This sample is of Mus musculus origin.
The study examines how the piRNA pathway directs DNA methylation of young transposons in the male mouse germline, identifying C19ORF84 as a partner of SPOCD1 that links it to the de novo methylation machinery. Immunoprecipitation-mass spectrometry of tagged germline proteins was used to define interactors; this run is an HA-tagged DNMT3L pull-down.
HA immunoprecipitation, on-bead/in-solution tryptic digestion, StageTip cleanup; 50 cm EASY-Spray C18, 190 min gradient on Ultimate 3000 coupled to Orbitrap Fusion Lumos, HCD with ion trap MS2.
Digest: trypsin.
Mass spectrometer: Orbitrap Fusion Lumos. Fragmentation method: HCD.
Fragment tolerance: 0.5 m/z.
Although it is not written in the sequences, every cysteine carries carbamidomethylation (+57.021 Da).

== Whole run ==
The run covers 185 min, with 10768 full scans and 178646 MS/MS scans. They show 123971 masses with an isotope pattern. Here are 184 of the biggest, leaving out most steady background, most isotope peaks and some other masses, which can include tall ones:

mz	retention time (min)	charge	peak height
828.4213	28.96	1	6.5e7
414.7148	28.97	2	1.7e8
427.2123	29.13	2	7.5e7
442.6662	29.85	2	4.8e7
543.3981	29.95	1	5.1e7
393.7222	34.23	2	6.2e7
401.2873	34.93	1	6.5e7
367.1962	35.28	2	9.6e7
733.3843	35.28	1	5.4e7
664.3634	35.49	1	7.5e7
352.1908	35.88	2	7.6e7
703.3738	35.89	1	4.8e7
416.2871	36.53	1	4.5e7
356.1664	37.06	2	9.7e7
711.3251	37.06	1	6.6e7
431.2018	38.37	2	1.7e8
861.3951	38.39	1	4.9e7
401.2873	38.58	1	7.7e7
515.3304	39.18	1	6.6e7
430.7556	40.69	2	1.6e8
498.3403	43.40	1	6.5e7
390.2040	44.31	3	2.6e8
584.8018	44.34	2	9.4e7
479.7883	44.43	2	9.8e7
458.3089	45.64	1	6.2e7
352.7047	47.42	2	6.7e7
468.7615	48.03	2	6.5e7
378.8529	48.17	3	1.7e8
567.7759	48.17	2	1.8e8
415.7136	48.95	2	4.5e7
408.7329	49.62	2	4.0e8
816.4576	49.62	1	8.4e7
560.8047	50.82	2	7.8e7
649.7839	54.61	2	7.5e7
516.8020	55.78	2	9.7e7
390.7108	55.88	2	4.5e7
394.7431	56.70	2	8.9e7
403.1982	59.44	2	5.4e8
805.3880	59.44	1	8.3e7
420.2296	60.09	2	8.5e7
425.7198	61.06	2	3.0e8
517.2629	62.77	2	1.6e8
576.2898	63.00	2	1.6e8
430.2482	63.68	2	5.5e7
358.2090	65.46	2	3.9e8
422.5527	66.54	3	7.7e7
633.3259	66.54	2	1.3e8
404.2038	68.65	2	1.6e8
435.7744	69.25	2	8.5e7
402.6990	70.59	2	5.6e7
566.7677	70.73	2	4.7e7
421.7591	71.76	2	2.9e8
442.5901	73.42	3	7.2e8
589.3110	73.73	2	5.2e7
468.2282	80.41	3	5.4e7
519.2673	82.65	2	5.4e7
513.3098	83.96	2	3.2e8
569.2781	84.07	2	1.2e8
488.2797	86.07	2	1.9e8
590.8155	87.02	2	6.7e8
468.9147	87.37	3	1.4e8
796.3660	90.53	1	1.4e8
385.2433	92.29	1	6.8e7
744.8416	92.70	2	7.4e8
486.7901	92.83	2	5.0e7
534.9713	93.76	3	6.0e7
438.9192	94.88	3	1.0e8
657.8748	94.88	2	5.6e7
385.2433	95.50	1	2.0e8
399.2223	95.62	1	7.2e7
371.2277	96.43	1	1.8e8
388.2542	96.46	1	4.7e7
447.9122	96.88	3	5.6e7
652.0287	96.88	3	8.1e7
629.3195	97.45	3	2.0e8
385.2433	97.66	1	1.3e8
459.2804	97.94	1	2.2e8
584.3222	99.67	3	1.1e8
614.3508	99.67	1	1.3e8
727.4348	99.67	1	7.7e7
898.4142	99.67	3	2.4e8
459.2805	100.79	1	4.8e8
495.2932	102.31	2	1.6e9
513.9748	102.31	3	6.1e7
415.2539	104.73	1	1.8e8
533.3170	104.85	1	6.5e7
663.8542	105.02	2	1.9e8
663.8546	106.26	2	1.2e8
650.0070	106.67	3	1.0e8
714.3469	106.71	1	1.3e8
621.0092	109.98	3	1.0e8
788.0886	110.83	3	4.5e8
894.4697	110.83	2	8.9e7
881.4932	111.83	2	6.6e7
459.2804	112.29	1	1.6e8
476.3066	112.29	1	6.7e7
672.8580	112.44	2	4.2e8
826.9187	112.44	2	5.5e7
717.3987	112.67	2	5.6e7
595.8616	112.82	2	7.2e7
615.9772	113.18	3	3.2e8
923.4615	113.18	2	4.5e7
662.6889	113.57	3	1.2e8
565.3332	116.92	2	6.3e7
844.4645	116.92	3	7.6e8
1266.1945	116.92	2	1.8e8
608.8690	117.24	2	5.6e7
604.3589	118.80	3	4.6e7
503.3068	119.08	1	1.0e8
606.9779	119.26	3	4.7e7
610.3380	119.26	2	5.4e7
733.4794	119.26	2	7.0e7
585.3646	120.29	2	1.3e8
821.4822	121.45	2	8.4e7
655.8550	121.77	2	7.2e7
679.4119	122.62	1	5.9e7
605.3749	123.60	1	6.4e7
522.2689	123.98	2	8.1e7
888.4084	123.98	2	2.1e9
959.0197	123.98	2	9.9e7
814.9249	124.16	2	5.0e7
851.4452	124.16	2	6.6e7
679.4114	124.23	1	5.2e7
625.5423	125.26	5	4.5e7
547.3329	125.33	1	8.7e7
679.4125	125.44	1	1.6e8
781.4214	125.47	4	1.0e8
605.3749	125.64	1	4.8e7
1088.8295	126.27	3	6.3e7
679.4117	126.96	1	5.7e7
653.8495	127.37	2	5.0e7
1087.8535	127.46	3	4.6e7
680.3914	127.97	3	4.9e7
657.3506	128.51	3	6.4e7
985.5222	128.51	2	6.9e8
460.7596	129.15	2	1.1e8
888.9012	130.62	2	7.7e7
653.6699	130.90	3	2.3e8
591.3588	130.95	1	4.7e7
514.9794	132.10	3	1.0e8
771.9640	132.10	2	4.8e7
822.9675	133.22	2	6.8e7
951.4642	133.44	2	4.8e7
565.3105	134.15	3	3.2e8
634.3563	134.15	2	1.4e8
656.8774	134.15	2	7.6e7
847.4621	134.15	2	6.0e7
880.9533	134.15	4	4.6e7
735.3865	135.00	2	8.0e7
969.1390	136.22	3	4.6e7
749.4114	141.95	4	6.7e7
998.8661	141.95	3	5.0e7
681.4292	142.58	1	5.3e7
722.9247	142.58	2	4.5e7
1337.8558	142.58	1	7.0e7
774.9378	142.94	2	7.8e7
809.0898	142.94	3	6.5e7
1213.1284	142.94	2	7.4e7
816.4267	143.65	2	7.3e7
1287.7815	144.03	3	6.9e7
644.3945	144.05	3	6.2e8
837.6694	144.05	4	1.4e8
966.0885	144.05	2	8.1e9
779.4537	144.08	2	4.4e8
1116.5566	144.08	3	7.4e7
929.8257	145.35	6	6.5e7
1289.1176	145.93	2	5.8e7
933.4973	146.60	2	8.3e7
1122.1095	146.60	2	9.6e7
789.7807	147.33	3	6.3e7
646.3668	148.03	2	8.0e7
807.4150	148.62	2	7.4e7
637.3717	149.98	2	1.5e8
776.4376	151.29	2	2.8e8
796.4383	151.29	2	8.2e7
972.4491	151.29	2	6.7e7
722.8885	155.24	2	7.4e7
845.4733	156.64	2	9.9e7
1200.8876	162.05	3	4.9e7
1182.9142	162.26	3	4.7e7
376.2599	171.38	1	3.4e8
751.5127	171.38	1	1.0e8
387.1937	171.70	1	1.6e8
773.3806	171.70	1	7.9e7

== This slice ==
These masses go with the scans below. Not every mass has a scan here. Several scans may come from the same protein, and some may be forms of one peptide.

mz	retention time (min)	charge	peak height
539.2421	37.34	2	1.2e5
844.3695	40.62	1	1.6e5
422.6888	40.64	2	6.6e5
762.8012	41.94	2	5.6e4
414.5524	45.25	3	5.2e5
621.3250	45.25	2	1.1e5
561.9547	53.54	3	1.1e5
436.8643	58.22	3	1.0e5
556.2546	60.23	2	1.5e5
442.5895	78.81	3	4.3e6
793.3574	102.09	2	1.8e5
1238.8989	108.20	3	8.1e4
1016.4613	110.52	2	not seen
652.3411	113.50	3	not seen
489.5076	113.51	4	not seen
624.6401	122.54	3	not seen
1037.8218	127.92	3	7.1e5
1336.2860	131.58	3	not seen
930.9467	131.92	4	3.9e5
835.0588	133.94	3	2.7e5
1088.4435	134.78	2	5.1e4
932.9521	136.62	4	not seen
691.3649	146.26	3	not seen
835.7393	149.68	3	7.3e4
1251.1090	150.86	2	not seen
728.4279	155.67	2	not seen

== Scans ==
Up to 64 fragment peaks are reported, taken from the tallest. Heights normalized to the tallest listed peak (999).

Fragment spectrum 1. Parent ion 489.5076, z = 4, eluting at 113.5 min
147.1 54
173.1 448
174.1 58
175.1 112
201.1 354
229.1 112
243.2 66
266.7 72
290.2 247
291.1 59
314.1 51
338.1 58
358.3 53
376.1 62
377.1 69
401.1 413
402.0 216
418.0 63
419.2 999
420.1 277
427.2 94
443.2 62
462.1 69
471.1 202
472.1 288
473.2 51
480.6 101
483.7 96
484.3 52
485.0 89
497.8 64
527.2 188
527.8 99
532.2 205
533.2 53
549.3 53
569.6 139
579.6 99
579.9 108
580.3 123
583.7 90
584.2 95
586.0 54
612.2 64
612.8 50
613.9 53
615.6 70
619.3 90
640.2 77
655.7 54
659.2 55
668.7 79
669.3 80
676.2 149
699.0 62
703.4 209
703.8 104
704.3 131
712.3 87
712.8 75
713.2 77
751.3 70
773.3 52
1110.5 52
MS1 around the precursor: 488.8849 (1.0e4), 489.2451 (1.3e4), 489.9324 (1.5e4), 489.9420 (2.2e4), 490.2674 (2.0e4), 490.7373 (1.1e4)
Peak assignments:
  175.1 y1 +R
  290.2 y2 +D
  419.2 y3 +E
  532.2 y4 +L
  266.7 y4²⁺
  619.3 y5 +S
  676.2 y6 +G
  201.1 b2 +SL
  314.1 b3 +L
  443.2 b4 +E
  527.2 b9²⁺
  583.7 b10²⁺ +I
  640.2 b11²⁺ +L
  427.2 b11³⁺
  712.3 b13²⁺ +GS
  401.1 y3-H2O
  659.2 y6-NH3
  703.4 b13-H2O²⁺
  173.1 a2
  669.3 b6-NH3 or b12²⁺
  420.1 y3 iso1
  533.2 y4 iso1
Proposed sequence: SLLEDKTHEILGSLEDR [0.99]
From: Nestin (Nes, Q6P5H2)

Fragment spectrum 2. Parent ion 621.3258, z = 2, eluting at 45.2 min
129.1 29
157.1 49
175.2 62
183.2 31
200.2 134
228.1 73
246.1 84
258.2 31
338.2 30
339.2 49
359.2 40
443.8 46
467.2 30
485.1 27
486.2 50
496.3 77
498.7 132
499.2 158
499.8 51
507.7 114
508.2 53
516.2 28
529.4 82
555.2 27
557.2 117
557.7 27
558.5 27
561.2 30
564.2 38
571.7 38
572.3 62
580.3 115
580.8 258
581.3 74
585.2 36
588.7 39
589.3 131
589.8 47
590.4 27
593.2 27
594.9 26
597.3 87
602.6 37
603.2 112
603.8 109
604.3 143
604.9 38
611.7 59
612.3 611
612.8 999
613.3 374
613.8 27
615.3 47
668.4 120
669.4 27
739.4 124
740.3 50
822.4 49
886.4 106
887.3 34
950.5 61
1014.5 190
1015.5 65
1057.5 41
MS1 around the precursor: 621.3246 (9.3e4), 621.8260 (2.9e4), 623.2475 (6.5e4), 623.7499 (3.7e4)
Peak assignments:
  175.2 y1 +R
  246.1 y2 +A
  359.2 y3 +I
  496.3 y4 +H
  597.3 y5 +T
  668.4 y6 +A
  739.4 y7 +A
  886.4 y8 +M[Oxidation]
  443.8 y8²⁺
  1014.5 y9 +Q
  507.7 y9²⁺
  157.1 y1-H2O
  580.3 y5-NH3
  338.2 b3-H2O
  339.2 b3-NH3
  486.2 b4-NH3
  200.2 a2
  498.7 b9²⁺ or y9-H2O²⁺
  557.2 b5-NH3 or y10²⁺
  612.8 precursor-H2O²⁺
  669.4 y6 iso1
  740.3 y7 iso1
  887.3 y8 iso1
  1015.5 y9 iso1
Proposed sequence: QVQM[Oxidation]AATHIAR [0.99]
From: Transcription initiation factor IIB (Gtf2b, P62915)

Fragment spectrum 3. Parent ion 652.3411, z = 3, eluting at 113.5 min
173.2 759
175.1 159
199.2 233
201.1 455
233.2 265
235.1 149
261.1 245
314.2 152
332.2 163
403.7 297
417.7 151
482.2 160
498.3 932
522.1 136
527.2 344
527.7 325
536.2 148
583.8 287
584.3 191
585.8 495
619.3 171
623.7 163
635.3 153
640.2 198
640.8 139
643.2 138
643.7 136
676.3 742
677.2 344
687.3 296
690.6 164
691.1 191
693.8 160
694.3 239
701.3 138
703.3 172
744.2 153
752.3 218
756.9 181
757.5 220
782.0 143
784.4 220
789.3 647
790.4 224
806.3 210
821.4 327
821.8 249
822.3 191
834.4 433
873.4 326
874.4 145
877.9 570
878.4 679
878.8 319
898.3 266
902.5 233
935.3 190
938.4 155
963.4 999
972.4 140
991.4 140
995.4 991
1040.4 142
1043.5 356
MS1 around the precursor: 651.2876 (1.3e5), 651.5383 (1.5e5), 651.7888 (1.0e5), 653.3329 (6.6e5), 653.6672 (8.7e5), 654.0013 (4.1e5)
Same neutral mass as scan 1, at another charge and at about the same time. Recurring here: scan 1's b2, b3, b9²⁺, b10²⁺, b11²⁺, y1, y5 and y6.
Peak assignments:
  175.1 y1 +R
  619.3 y5
  676.3 y6 +G
  789.3 y7 +L
  902.5 y8 +I
  635.3 y11²⁺ +THE
  756.9 y13²⁺ +DK
  821.4 y14²⁺ +E
  878.4 y15²⁺ +L
  585.8 y15³⁺
  201.1 b2 +SL
  314.2 b3 +L
  527.2 b9²⁺
  583.8 b10²⁺ +I
  640.2 b11²⁺ +L
  703.3 b13-H2O²⁺
  173.2 a2
  677.2 y6 iso1
  790.4 y7 iso1
Proposed sequence: SLLEDKTHEILGSLEDR [0.99]
From: Nestin (Nes, Q6P5H2)

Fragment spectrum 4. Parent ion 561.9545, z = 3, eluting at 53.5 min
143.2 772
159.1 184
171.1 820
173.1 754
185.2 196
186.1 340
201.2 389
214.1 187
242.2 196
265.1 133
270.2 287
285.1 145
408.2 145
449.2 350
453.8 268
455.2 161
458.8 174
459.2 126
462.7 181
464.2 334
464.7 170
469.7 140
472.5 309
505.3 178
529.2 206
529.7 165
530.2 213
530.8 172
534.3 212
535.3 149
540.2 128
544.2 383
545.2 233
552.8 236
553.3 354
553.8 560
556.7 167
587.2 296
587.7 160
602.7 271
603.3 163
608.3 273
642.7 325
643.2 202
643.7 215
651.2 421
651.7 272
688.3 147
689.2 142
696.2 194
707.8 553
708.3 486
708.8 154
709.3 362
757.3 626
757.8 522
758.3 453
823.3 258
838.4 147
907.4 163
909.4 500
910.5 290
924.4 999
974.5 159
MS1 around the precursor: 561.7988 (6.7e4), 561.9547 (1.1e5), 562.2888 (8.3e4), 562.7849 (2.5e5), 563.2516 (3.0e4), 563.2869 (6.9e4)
Peak assignments:
  974.5 y8
  587.2 y10²⁺ +AQ
  651.2 y11²⁺ +Q
  707.8 y12²⁺ +L
  472.5 y12³⁺
  757.3 y13²⁺ +V
  171.1 b2 +AV
  270.2 b3 +V
  143.2 a2
  242.2 a3
Proposed sequence: AVVLQAQNQM[Oxidation]TEAHK [0.90]
From: Anaphase-promoting complex subunit 5 (Anapc5, Q8BTZ4)

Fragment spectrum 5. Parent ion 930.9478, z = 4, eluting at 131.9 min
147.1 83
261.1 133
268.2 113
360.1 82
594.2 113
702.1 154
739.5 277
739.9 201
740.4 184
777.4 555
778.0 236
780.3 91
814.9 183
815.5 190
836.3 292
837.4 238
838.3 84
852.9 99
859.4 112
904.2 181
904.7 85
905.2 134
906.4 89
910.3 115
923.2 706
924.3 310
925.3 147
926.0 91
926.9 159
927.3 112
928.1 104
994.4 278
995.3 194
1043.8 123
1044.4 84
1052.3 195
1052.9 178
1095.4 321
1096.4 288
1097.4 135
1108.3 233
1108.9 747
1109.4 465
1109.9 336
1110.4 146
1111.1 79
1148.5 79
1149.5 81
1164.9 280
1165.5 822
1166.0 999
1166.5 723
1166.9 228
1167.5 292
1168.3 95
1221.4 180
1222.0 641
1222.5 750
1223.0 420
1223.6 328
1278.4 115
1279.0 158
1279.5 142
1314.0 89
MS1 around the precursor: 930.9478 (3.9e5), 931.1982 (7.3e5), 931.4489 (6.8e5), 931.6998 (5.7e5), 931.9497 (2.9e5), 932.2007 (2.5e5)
Peak assignments:
  147.1 y1 +K
  261.1 y2 +N
  360.1 y3 +V
  594.2 y5 +SM[Oxidation]
  836.3 y8 +GNA
  923.2 y9 +S
  994.4 y10 +A
  1095.4 y11 +T
  1166.5 y12 +A
  1279.5 y13 +L
  1052.3 b18²⁺
  1108.9 b19²⁺ +L
  739.5 b19³⁺
  1165.5 b20²⁺ +L
  1222.0 b21²⁺ +L
  814.9 b21³⁺
  1278.4 b22²⁺ +L
  1314.0 b23²⁺ +A
  1148.5 y12-H2O
  1149.5 y12-NH3
  924.3 y9 iso1
  995.3 y10 iso1
Proposed sequence: CQFSLAQECLHHAQDYGGLLLLATASGNASM[Oxidation]VNK [0.90]
From: Coatomer subunit beta' (Copb2, O55029)

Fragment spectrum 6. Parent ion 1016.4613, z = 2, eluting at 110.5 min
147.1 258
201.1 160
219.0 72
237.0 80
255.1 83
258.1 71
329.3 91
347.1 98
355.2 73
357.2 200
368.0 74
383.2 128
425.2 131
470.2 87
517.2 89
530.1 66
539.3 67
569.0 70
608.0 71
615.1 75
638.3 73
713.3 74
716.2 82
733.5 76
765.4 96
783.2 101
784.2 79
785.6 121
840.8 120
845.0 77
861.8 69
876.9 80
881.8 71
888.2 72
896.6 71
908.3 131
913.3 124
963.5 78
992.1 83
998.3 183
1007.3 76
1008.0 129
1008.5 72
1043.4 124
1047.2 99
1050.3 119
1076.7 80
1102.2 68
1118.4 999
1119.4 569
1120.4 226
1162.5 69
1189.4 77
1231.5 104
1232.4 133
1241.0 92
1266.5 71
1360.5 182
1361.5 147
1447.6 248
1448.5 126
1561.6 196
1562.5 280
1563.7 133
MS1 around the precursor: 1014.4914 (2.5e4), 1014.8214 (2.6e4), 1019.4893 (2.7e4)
Peak assignments:
  1118.4 y8
  1231.5 y9 +I
  1360.5 y10 +E
  1447.6 y11 +S
  1561.6 y12 +N
  201.1 b2 +AE
  258.1 b3 +G
  357.2 b4 +V
  470.2 b5 +I
  913.3 b9
  255.1 y2-NH3
  1266.5 b12-H2O
  1119.4 y8 iso1
  1361.5 y10 iso1
  1448.5 y11 iso1
Proposed sequence: AEGVINSEIPNCWECPR at M+1 [0.98]
From: F-box/LRR-repeat protein 19 (Fbxl19, Q6PB97)

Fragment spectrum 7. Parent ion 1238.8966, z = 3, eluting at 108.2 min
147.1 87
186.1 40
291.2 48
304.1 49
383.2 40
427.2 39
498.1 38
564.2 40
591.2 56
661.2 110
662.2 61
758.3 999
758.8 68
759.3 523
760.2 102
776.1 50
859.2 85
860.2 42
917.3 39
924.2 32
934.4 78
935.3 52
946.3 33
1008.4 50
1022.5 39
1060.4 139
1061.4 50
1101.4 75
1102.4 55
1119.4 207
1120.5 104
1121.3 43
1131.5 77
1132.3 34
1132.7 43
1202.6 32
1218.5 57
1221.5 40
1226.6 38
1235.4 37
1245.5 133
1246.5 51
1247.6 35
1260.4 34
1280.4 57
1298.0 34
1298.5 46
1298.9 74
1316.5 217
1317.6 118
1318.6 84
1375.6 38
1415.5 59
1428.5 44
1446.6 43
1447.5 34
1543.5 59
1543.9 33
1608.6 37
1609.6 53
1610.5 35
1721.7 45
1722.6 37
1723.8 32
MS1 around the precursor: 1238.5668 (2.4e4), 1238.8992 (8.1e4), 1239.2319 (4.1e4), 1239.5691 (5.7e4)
Peak assignments:
  304.1 y2 +ER
  564.2 y4 +PY
  758.3 y6 +PP
  859.2 y7 +T
  946.3 y8 +S
  1060.4 y9 +N
  1131.5 y10 +A
  1245.5 y11 +N
  1316.5 y12 +A
  1415.5 y13 +V
  1298.0 y25²⁺
  186.1 b2 +GQ
  427.2 b5 +PGS
  498.1 b6 +A
  776.1 b8 +YD
  934.4 b10 +GT
  1119.4 b12 +GQ
  1608.6 b17
  1721.7 b18 +L
  917.3 b10-NH3
  1101.4 b12-H2O
  1375.6 b29-H2O²⁺
  661.2 y5 or b7
  860.2 y7 iso1
  935.3 b10 iso1
  1061.4 y9 iso1
  1120.5 b12 iso1
  1132.3 y10 iso1
  1246.5 y11 iso1
  1317.6 y12 iso1
  1722.6 b18 iso1
Proposed sequence: GQPGSAYDGTGQPSAAYLSM[Oxidation]SQGAVANANSTPPPYER at M+1 [0.65] / GQPGSAYDGTGQ[Deamidated]PSAAYLSM[Oxidation]SQGAVANANSTPPPYER [0.15] / something unlisted [0.20]
The extra dalton could be deamidation or an isotope peak.
From: RNA-binding protein 14 (Rbm14, Q8C2Q3), if the peptide is right

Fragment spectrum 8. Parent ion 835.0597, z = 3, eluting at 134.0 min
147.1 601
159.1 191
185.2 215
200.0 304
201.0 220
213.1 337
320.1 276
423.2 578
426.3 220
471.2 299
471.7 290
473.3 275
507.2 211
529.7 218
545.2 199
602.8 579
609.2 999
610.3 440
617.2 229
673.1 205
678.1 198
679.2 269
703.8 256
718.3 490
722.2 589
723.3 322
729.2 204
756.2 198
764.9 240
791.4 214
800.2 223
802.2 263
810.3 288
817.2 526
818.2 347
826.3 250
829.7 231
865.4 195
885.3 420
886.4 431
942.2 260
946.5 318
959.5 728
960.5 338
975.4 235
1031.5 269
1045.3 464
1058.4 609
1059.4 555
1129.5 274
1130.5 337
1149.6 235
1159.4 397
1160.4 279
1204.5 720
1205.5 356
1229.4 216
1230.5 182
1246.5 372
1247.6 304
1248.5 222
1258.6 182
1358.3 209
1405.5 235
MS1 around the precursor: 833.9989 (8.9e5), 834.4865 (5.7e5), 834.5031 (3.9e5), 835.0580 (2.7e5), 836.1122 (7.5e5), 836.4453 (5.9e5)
Peak assignments:
  147.1 y1 +K
  423.2 y3 +M[Oxidation]E
  609.2 y4 +W
  722.2 y5 +I
  885.3 y6 +Y
  1045.3 y7 +C
  1159.4 y8 +N
  1246.5 y9 +S
  471.2 b4
  1058.4 b10
  529.7 b10²⁺
  1129.5 b11 +A
  673.1 b13²⁺ +QS
  810.3 b15²⁺ +NC
  1229.4 y9-NH3
  959.5 b9 or y16²⁺
  159.1 imm. W
  610.3 y4 iso1
  1160.4 y8 iso1
  1230.5 y9-NH3 iso1
  1247.6 y9 iso1
Proposed sequence: LPFLDSQTGVAQSNCYIWM[Oxidation]EK [0.99]
From: Zinc finger protein ubi-d4 (Dpf2, Q61103)

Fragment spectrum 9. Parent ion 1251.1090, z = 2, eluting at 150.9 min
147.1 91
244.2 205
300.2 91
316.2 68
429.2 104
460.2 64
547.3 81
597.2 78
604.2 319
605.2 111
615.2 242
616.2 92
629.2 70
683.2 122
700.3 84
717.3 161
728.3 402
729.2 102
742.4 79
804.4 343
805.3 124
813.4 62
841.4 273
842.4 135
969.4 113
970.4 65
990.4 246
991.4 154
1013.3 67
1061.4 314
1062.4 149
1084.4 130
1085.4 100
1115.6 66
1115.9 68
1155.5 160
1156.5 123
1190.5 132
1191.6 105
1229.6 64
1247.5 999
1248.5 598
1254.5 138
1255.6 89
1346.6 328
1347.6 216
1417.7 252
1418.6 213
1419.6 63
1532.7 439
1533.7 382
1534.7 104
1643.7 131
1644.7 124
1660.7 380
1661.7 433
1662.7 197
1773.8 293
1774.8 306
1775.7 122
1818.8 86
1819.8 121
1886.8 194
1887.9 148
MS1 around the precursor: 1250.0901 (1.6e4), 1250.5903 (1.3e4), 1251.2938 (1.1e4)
Peak assignments:
  147.1 y1 +K
  244.2 y2 +P
  460.2 y4 +SE
  547.3 y5 +S
  604.2 y6 +G
  717.3 y7 +L
  804.4 y8 +S
  990.4 y9 +W
  1061.4 y10 +A
  1190.5 y11 +E
  1247.5 y12 +G
  1346.6 y13 +V
  1417.7 y14 +A
  1532.7 y15 +D
  1660.7 y16 +Q
  1773.8 y17 +L
  1886.8 y18 +L
  300.2 b3 +AVE
  429.2 b4 +E
  615.2 b6 +GE
  728.3 b7 +L
  841.4 b8 +L
  969.4 b9 +Q
  1084.4 b10 +D
  1155.5 b11 +A
  1254.5 b12 +V
  1229.6 y12-H2O
  1643.7 y16-NH3
  597.2 b6-H2O
  813.4 a8
  700.3 a7 or y7-NH3
  605.2 y6 iso1
  616.2 b6 iso1
  729.2 b7 iso1
  805.3 y8 iso1
  842.4 b8 iso1
  970.4 b9 iso1
  991.4 y9 iso1
  1062.4 y10 iso1
  1085.4 b10 iso1
  1156.5 b11 iso1
  1191.6 y11 iso1
  1248.5 y12 iso1
  1255.6 b12 iso1
  1347.6 y13 iso1
  1418.6 y14 iso1
  1533.7 y15 iso1
  1644.7 y16-NH3 iso1
  1661.7 y16 iso1
  1774.8 y17 iso1
  1887.9 y18 iso1
Proposed sequence: AVEEGELLQDAVGEAWSLGSSEPK [0.99]
From: Nestin (Nes, Q6P5H2)

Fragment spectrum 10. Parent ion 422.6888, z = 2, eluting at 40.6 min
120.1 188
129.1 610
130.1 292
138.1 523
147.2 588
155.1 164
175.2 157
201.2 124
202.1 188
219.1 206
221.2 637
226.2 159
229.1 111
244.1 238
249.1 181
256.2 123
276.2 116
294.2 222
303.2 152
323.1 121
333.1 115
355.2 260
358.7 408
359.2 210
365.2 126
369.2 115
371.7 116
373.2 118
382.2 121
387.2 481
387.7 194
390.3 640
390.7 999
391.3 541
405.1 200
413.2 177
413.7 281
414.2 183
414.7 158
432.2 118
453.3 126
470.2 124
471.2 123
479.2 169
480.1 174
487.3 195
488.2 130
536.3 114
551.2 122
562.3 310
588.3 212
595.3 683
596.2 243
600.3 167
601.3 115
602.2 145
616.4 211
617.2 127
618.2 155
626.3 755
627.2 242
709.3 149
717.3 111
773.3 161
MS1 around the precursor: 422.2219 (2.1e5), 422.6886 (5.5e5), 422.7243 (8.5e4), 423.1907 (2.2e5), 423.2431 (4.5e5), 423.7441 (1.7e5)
Peak assignments:
  147.2 y1 +K
  294.2 y2 +F
  365.2 y3 +A
  479.2 y4 +N
  626.3 y5 +M[Oxidation]
  773.3 y6 +M[Oxidation]
  387.2 y6²⁺
  219.1 b2 +AM[Oxidation]
  480.1 b4 +M[Oxidation]N
  551.2 b5 +A
  129.1 y1-H2O
  276.2 y2-H2O
  201.2 b2-H2O
  413.7 precursor-H2O²⁺
  120.1 imm. F
  627.2 y5 iso1
Proposed sequence: AM[Oxidation]M[Oxidation]NAFK [0.99]
From: Transcription initiation factor IIB (Gtf2b, P62915)

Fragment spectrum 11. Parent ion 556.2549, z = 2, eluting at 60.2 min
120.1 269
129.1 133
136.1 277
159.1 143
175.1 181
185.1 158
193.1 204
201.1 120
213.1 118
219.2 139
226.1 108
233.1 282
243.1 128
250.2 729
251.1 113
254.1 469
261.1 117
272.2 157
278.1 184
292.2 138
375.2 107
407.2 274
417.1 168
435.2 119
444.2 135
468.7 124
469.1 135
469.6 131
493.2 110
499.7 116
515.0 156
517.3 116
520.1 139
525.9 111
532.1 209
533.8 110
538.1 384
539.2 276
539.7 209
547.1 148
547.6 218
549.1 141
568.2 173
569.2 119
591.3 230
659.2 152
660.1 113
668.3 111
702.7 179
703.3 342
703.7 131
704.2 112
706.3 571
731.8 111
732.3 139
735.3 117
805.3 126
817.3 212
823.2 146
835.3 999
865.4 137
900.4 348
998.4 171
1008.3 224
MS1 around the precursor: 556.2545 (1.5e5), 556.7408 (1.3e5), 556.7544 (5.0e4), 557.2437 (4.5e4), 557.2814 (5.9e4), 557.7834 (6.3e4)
Peak assignments:
  193.1 y2 +SS
  549.1 y5 +NQN
  159.1 b2 +AS
  272.2 b3 +I
  805.3 b7
  175.1 y2-H2O
  254.1 b3-H2O
  407.2 a4
  417.1 b4-H2O or y4-H2O
  435.2 b4 or y4
  659.2 b6-H2O or y6-H2O
  547.6 precursor-H2O²⁺
  136.1 imm. Y
Proposed sequence: ASIYQNQNSS [0.99]
From: Zinc finger protein ubi-d4 (Dpf2, Q61103)

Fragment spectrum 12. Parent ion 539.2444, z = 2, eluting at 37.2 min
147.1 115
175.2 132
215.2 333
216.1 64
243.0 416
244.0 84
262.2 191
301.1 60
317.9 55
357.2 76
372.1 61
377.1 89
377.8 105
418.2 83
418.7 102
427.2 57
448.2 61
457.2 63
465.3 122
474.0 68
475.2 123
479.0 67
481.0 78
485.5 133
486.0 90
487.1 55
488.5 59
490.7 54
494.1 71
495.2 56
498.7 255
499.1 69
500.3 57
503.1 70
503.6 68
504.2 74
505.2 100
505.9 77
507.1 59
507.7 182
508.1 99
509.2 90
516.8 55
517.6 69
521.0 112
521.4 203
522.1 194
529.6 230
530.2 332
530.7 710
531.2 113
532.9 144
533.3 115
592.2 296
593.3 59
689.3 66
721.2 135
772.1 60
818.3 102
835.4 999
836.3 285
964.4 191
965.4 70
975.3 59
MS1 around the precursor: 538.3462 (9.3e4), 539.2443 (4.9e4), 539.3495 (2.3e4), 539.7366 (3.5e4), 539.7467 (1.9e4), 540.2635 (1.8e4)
Peak assignments:
  175.2 y1 +R
  262.2 y2 +S
  377.1 y3 +D
  505.2 y4 +Q
  592.2 y5 +S
  721.2 y6 +E
  835.4 y7 +N
  418.2 y7²⁺
  964.4 y8 +E
  243.0 b2 +LE
  357.2 b3 +N
  818.3 y7-NH3
  215.2 a2
  530.7 precursor-H2O²⁺
  593.3 y5 iso1
  836.3 y7 iso1
  965.4 y8 iso1
Proposed sequence: LENESQDSR [0.99]
From: Nestin (Nes, Q6P5H2)

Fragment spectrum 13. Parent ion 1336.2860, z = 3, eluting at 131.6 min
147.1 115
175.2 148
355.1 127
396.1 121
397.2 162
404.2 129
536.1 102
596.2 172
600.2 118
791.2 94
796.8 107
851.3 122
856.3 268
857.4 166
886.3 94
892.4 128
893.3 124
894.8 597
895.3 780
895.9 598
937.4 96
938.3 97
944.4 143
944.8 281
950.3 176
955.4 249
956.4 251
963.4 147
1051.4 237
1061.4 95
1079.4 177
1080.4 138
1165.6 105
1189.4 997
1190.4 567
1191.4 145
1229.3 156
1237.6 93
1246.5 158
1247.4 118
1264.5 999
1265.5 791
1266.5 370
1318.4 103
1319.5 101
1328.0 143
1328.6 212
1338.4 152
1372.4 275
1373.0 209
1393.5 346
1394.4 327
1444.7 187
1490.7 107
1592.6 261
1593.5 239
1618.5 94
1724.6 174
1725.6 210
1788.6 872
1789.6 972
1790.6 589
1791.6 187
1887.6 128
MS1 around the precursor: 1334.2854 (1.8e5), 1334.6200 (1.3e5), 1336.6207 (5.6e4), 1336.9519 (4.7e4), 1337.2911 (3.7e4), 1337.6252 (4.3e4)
Peak assignments:
  791.2 y6
  396.1 y6²⁺
  892.4 y7 +T
  963.4 y8 +A
  1189.4 y10 +PE
  1393.5 y12 +GM[Oxidation]
  1592.6 y14 +AQ
  796.8 y14²⁺
  1788.6 y16 +PV
  895.3 y16²⁺
  944.8 y17²⁺ +V
  1372.4 y25²⁺
  397.2 b4
  950.3 b9
  1079.4 b10 +E
  1264.5 b12 +GQ
  1490.7 b14 +PE
  1318.4 y11-H2O
  1061.4 b10-H2O
  1246.5 b12-H2O
  1051.4 b20-H2O²⁺ or a10
  1080.4 b10 iso1
  1190.4 y10 iso1
  1247.4 b12-H2O iso1
  1265.5 b12 iso1
  1319.5 y11-H2O iso1
  1394.4 y12 iso1
  1593.5 y14 iso1
  1789.6 y16 iso1
Proposed sequence: VPAEPLDDLEGQPEQTGTLEVPVAQGM[Oxidation]PEATEQDEDR [0.90]
From: Nestin (Nes, Q6P5H2)

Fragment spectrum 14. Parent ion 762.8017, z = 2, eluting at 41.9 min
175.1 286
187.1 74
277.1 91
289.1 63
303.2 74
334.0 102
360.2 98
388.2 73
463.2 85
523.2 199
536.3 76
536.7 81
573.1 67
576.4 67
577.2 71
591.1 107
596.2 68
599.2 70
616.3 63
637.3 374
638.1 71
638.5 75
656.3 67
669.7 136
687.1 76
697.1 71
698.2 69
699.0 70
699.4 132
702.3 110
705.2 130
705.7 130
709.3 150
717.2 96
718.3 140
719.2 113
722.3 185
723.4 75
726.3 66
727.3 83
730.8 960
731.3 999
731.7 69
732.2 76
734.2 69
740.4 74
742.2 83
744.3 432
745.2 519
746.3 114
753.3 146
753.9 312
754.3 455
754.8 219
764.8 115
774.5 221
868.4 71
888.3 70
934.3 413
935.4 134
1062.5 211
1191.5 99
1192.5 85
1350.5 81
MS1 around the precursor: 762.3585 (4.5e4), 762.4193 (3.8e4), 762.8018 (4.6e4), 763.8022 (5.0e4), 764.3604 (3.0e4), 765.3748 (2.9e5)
Peak assignments:
  175.1 y1 +R
  360.2 y3 +NA
  523.2 y4 +Y
  637.3 y5 +N
  774.5 y6 +H
  934.3 y7 +C
  1062.5 y8 +Q
  1191.5 y9 +E
  596.2 y9²⁺
  669.7 y10²⁺ +M[Oxidation]
  705.7 y11²⁺ +A
  187.1 b2 +DA
  334.0 b3 +M[Oxidation]
  463.2 b4 +E
  591.1 b5 +Q
  888.3 b7 +CH
  1350.5 b11
  573.1 b5-H2O
  734.2 b6-NH3
  753.9 precursor-H2O²⁺
  935.4 y7 iso1
  1192.5 y9 iso1
Proposed sequence: DAM[Oxidation]EQCHNYNAR [0.99]
From: Zinc finger protein ubi-d4 (Dpf2, Q61103)

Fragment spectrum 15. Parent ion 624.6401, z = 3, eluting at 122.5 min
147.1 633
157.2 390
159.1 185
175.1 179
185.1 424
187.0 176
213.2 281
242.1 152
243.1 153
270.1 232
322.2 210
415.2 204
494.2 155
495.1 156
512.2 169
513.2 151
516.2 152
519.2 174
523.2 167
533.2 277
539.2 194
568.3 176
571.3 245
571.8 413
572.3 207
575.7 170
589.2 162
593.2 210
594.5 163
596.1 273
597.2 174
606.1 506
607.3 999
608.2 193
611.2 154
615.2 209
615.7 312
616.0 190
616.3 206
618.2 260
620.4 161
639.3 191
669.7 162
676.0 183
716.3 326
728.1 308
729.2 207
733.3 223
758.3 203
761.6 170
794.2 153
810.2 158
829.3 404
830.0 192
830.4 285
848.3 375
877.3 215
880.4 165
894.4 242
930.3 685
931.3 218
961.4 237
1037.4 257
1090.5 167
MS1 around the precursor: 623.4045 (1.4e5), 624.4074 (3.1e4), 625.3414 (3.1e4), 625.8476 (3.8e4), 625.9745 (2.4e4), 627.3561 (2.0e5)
Peak assignments:
  175.1 y1 +R
  728.1 y6
  829.3 y7 +T
  930.3 y8 +T
  185.1 b2 +AL
  716.3 b7
  157.2 a2
  415.2 b4 or b8²⁺
  931.3 y8 iso1
Proposed sequence: ALETSVDLITTGDFM[Oxidation]SR [0.90]
From: Transcription initiation factor IIB (Gtf2b, P62915)

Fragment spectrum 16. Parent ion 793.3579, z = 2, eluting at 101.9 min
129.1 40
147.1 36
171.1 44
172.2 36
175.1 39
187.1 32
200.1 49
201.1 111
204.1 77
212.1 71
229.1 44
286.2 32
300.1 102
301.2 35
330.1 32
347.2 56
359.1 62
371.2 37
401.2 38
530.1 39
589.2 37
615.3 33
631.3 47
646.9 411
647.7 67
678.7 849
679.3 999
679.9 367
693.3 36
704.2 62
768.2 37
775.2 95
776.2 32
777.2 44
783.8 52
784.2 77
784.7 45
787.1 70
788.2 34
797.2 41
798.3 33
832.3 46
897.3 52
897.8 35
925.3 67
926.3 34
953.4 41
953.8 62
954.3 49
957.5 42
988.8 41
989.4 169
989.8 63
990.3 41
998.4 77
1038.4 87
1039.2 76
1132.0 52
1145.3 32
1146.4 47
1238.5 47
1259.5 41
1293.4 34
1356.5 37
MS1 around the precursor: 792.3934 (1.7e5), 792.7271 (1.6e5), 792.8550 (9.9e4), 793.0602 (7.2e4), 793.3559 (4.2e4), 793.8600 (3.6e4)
Peak assignments: -
Proposed sequence: unidentified

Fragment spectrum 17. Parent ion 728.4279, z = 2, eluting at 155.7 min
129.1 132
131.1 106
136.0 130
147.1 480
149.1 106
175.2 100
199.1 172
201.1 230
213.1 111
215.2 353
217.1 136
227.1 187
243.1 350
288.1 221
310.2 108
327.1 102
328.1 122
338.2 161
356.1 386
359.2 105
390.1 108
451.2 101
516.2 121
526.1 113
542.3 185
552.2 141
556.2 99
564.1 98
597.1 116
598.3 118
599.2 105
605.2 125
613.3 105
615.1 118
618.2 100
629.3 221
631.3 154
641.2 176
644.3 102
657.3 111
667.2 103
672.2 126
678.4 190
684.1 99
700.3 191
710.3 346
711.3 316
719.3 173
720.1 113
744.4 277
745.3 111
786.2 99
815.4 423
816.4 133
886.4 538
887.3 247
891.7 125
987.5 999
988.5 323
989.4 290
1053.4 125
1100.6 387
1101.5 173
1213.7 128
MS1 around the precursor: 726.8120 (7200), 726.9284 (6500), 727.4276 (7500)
Peak assignments:
  175.2 y1 +R
  288.1 y2 +L
  516.2 y4 +LD
  629.3 y5 +L
  744.4 y6 +D
  815.4 y7 +A
  886.4 y8 +A
  987.5 y9 +T
  1100.6 y10 +L
  1213.7 y11 +L
  243.1 b2 +EL
  356.1 b3 +L
  641.2 b6 +LTA
  1053.4 b10
  338.2 b3-H2O
  451.2 b4-H2O
  552.2 b5-H2O
  215.2 a2
  328.1 a3
  542.3 a5
  613.3 a6
  719.3 precursor-H2O²⁺
  745.3 y6 iso1
  816.4 y7 iso1
  887.3 y8 iso1
  988.5 y9 iso1
  1101.5 y10 iso1
Proposed sequence: ELLLTAADLLDLR [0.99]
From: Tetratricopeptide repeat protein 28 (Ttc28, Q80XJ3)

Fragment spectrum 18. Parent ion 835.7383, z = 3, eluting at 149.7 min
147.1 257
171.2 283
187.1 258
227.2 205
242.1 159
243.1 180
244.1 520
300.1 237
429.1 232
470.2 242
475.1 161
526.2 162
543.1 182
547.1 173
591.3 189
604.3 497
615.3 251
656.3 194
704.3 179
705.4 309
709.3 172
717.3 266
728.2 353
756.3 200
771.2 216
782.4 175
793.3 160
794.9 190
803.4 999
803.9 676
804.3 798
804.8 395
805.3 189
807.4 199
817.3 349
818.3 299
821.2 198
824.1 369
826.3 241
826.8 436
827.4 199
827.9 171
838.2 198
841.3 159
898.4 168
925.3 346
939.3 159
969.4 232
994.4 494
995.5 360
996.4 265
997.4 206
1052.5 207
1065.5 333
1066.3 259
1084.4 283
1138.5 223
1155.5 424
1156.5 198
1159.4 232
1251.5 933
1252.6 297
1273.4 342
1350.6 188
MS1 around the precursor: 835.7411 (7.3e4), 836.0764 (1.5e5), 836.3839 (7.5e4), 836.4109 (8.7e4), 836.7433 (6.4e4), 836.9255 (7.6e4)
Against scan 9, the neutral mass is about 3.99 Da heavier. Recurring here: scan 9's b10, b11, y1, y2, y5, y6, y7 and y8. Moved by the same mass: scan 9's y9 to 994.4, y10 to 1065.5, y12 to 1251.5, y13 to 1350.6.
Peak assignments:
  147.1 y1 +K
  244.1 y2 +P
  187.1 y3²⁺ +E
  547.1 y5 +SS
  604.3 y6 +G
  717.3 y7 +L
  804.3 y8 +S
  994.4 y9 +W[Trp->Kynurenin]
  1065.5 y10 +A
  1251.5 y12 +GE
  1350.6 y13 +V
  171.2 b2 +AV
  300.1 b3 +E
  429.1 b4 +E
  615.3 b6 +GE
  728.2 b7 +L
  841.3 b8 +L
  969.4 b9 +Q
  1084.4 b10 +D
  1155.5 b11 +A
  656.3 b13²⁺ +VG
  756.3 b15²⁺ +EA
  1138.5 b11-NH3
  995.5 y9 iso1
  1066.3 y10 iso1
  1156.5 b11 iso1
  1252.6 y12 iso1
Proposed sequence: AVEEGELLQDAVGEAW[Trp->Kynurenin]SLGSSEPK [0.90]
From: Nestin (Nes, Q6P5H2)

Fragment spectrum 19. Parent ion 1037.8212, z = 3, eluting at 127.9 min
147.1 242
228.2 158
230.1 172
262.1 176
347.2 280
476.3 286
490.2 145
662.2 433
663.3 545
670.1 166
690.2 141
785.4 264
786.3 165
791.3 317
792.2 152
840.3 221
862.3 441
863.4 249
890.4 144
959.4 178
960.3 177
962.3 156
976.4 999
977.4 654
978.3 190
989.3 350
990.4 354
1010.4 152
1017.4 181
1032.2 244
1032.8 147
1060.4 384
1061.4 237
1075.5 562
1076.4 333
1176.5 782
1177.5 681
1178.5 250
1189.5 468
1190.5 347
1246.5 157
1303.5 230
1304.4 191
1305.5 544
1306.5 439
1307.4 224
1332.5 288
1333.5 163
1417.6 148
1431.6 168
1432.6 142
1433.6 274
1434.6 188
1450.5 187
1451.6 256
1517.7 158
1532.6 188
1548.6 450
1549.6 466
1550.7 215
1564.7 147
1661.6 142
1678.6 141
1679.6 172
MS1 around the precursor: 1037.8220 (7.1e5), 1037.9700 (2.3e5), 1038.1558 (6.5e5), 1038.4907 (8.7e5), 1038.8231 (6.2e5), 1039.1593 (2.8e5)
Peak assignments:
  147.1 y1 +K
  347.2 y3 +TV
  476.3 y4 +E
  662.2 y5 +W
  791.3 y6 +E
  862.3 y7 +A
  976.4 y8 +N
  1075.5 y9 +V
  1176.5 y10 +T
  1305.5 y11 +E
  1548.6 y13 +DQ
  962.3 y17²⁺
  785.4 b7
  989.3 b9 +GF
  1060.4 b10 +A
  1189.5 b11 +E
  1246.5 b12 +G
  1303.5 b13 +G
  1450.5 b14 +M[Oxidation]
  1678.6 b16 +ID
  840.3 b16²⁺
  1017.4 y18-H2O²⁺
  228.2 b2 or y2-H2O
  959.4 b18-H2O²⁺ or y8-NH3
  1010.4 b19-NH3²⁺ or b19-H2O²⁺
  1661.6 y14 or b16-NH3
  786.3 b7 iso1
  792.2 y6 iso1
  863.4 y7 iso1
  977.4 y8 iso1
  1061.4 b10 iso1
  1076.4 y9 iso1
  1177.5 y10 iso1
  1190.5 b11 iso1
  1304.4 b13 iso1
  1306.5 y11 iso1
  1549.6 y13 iso1
  1679.6 b16 iso1
Proposed sequence: VKVDDLDGFAEGGM[Oxidation]IDQETVNAEWETVK [0.99]
From: SR-related and CTD-associated factor 8 (Scaf8, Q6DID3)

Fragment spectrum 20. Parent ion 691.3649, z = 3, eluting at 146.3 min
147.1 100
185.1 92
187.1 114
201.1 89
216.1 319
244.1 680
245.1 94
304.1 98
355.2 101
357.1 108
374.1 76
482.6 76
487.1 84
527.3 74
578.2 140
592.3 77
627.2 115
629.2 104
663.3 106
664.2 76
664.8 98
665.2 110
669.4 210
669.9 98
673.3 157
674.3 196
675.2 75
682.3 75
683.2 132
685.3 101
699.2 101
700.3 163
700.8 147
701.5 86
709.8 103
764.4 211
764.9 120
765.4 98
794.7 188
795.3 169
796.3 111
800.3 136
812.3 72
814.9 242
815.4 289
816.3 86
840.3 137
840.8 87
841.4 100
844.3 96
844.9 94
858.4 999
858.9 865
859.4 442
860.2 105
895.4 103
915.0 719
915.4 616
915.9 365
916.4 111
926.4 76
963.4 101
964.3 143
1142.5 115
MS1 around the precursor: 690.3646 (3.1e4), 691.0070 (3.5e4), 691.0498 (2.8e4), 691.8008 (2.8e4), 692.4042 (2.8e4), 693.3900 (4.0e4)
Peak assignments:
  629.2 y10²⁺
  665.2 y11²⁺ +A
  700.3 y12²⁺ +A
  764.4 y13²⁺ +Q
  814.9 y14²⁺ +T
  858.4 y15²⁺ +S
  915.0 y16²⁺ +L
  244.1 b2 +GW
  357.1 b3 +L
  673.3 b6 +STQ
  815.4 b8 +AA
  527.3 b5-H2O
  926.4 b9-H2O
  216.1 a2
  816.3 b8 iso1
Proposed sequence: GWLSTQAAELERELEALR [0.90]
From: Nestin (Nes, Q6P5H2)

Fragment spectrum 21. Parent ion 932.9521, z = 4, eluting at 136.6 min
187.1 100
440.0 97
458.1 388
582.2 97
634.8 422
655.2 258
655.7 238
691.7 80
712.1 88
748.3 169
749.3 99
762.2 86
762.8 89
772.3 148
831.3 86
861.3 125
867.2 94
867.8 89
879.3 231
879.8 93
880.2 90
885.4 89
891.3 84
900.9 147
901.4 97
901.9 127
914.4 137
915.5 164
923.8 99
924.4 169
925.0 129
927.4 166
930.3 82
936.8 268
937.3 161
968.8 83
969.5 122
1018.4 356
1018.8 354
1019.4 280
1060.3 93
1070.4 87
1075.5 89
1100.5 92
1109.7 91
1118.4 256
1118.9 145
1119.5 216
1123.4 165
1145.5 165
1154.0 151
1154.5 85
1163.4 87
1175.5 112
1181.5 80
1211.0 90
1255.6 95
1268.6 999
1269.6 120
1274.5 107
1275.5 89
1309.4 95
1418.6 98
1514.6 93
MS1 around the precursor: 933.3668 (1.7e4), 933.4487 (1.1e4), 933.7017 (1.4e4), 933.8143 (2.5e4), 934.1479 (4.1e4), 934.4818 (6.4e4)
Peak assignments:
  1255.6 y10
  1514.6 y12 +CV
  936.8 y16²⁺
  1018.4 y17²⁺ +Y
  1075.5 y18²⁺ +L
  1118.9 y19²⁺ +S
  1154.0 y20²⁺ +A
  1211.0 y21²⁺ +L
  187.1 b2 +SV
  879.3 b8
  1309.4 b11 +PWM[Oxidation]
  655.2 b11²⁺
  712.1 b12²⁺ +L
  1109.7 y19-H2O²⁺
  861.3 b8-H2O
Proposed sequence: SVDLHPTEPWM[Oxidation]LASLYN[Deamidated]GSVCVWNHETQTLVK [0.45] / SVDLHPTEPWM[Oxidation]LASLYNGSVCVWN[Deamidated]HETQTLVK [0.10] / something unlisted [0.45]
Localization is not certain.
From: Coatomer subunit beta' (Copb2, O55029), if the peptide is right

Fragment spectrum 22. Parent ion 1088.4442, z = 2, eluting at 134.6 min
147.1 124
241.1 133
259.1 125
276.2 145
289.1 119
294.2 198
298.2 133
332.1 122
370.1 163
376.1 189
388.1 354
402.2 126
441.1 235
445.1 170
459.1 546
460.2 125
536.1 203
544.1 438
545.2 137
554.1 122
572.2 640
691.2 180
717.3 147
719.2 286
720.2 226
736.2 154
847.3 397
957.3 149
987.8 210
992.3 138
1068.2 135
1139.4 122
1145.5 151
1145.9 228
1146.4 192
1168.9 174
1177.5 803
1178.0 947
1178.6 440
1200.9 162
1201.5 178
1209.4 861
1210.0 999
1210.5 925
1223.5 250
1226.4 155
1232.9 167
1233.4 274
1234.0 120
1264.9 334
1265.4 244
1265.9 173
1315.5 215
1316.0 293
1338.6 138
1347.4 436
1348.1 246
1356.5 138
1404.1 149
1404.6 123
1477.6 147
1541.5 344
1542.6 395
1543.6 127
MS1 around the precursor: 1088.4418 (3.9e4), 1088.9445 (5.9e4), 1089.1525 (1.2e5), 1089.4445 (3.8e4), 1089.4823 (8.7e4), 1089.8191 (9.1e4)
Peak assignments:
  289.1 y2 +NR
  402.2 y3 +L
  717.3 y5 +WE
  992.3 y7 +QM[Oxidation]
  1139.4 y8 +F
  1226.4 y9 +S
  1541.5 y12 +GEE
  376.1 b3 +[Acetyl]-M[Oxidation]EG
  536.1 b4 +C
  1338.6 y10-NH3
  1542.6 y12 iso1
Proposed sequence: [Acetyl]-M[Oxidation]EGCVGEESFQM[Oxidation]WELNR [0.90]
From: Nestin (Nes, Q6P5H2)

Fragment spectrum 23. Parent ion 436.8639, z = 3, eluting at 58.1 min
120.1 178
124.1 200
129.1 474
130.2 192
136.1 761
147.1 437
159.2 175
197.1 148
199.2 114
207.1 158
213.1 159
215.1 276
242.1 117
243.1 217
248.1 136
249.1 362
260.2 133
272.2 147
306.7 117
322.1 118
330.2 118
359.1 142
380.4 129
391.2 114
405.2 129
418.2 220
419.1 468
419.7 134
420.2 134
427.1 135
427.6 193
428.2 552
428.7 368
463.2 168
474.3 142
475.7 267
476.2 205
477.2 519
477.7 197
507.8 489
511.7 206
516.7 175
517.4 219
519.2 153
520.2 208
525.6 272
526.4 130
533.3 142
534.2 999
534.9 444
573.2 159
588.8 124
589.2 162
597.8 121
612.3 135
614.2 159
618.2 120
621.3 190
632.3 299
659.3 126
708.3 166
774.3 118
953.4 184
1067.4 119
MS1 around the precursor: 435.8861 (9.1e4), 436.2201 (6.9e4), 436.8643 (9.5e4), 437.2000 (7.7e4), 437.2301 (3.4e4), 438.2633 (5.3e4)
Peak assignments:
  147.1 y1 +K
  260.2 y2 +I
  659.3 y5 +DHM[Oxidation]
  330.2 y5²⁺
  774.3 y6 +D
  129.1 y1-H2O
  242.1 y2-H2O
  632.3 b5-H2O
  249.1 a2
  136.1 imm. Y
Proposed sequence: YLEEDDHM[Oxidation]IK [0.99]
From: Nestin (Nes, Q6P5H2)

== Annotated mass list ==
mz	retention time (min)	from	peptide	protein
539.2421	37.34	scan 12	LENESQDSR	Nes
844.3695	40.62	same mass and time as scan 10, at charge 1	AM[Oxidation]M[Oxidation]NAFK	Gtf2b
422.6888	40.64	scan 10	AM[Oxidation]M[Oxidation]NAFK	Gtf2b
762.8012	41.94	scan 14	DAM[Oxidation]EQCHNYNAR	Dpf2
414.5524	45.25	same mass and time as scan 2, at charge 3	QVQM[Oxidation]AATHIAR	Gtf2b
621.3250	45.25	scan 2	QVQM[Oxidation]AATHIAR	Gtf2b
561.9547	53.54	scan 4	AVVLQAQNQM[Oxidation]TEAHK	Anapc5
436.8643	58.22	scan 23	YLEEDDHM[Oxidation]IK	Nes
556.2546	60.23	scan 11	ASIYQNQNSS	Dpf2
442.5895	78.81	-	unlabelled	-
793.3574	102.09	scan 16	unlabelled	-
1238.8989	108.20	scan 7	GQPGSAYDGTGQPSAAYLSM[Oxidation]SQGAVANANSTPPPYER at M+1 (uncertain)	Rbm14, if the peptide is right
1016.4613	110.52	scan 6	AEGVINSEIPNCWECPR at M+1	Fbxl19
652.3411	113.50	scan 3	SLLEDKTHEILGSLEDR	Nes
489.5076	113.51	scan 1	SLLEDKTHEILGSLEDR	Nes
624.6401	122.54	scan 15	ALETSVDLITTGDFM[Oxidation]SR	Gtf2b
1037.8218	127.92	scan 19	VKVDDLDGFAEGGM[Oxidation]IDQETVNAEWETVK	Scaf8
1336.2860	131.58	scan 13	VPAEPLDDLEGQPEQTGTLEVPVAQGM[Oxidation]PEATEQDEDR	Nes
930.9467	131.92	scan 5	CQFSLAQECLHHAQDYGGLLLLATASGNASM[Oxidation]VNK	Copb2
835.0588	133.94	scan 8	LPFLDSQTGVAQSNCYIWM[Oxidation]EK	Dpf2
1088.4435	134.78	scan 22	[Acetyl]-M[Oxidation]EGCVGEESFQM[Oxidation]WELNR	Nes
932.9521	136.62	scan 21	SVDLHPTEPWM[Oxidation]LASLYN[Deamidated]GSVCVWNHETQTLVK (only a guess)	Copb2, if the peptide is right
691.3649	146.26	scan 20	GWLSTQAAELERELEALR	Nes
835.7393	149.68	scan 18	AVEEGELLQDAVGEAW[Trp->Kynurenin]SLGSSEPK	Nes
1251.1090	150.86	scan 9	AVEEGELLQDAVGEAWSLGSSEPK	Nes
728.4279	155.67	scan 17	ELLLTAADLLDLR	Ttc28

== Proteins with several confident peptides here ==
- Scans 1, 3, 9, 12, 13, 18, 20, 22 and 23: 7 peptides of Nestin (Nes, Q6P5H2). These scans cover residues 1-17, 124-141, 897-923, 1000-1008, 1271-1294 and 1298-1334 of its 1864 residues.
- Scans 2, 10 and 15: 3 peptides of Transcription initiation factor IIB (Gtf2b, P62915). These scans cover residues 113-119, 201-217 and 227-237 of its 316 residues.
- Scans 8, 11 and 14: 3 peptides of Zinc finger protein ubi-d4 (Dpf2, Q61103). These scans cover residues 19-30, 39-59 and 382-391 of its 391 residues.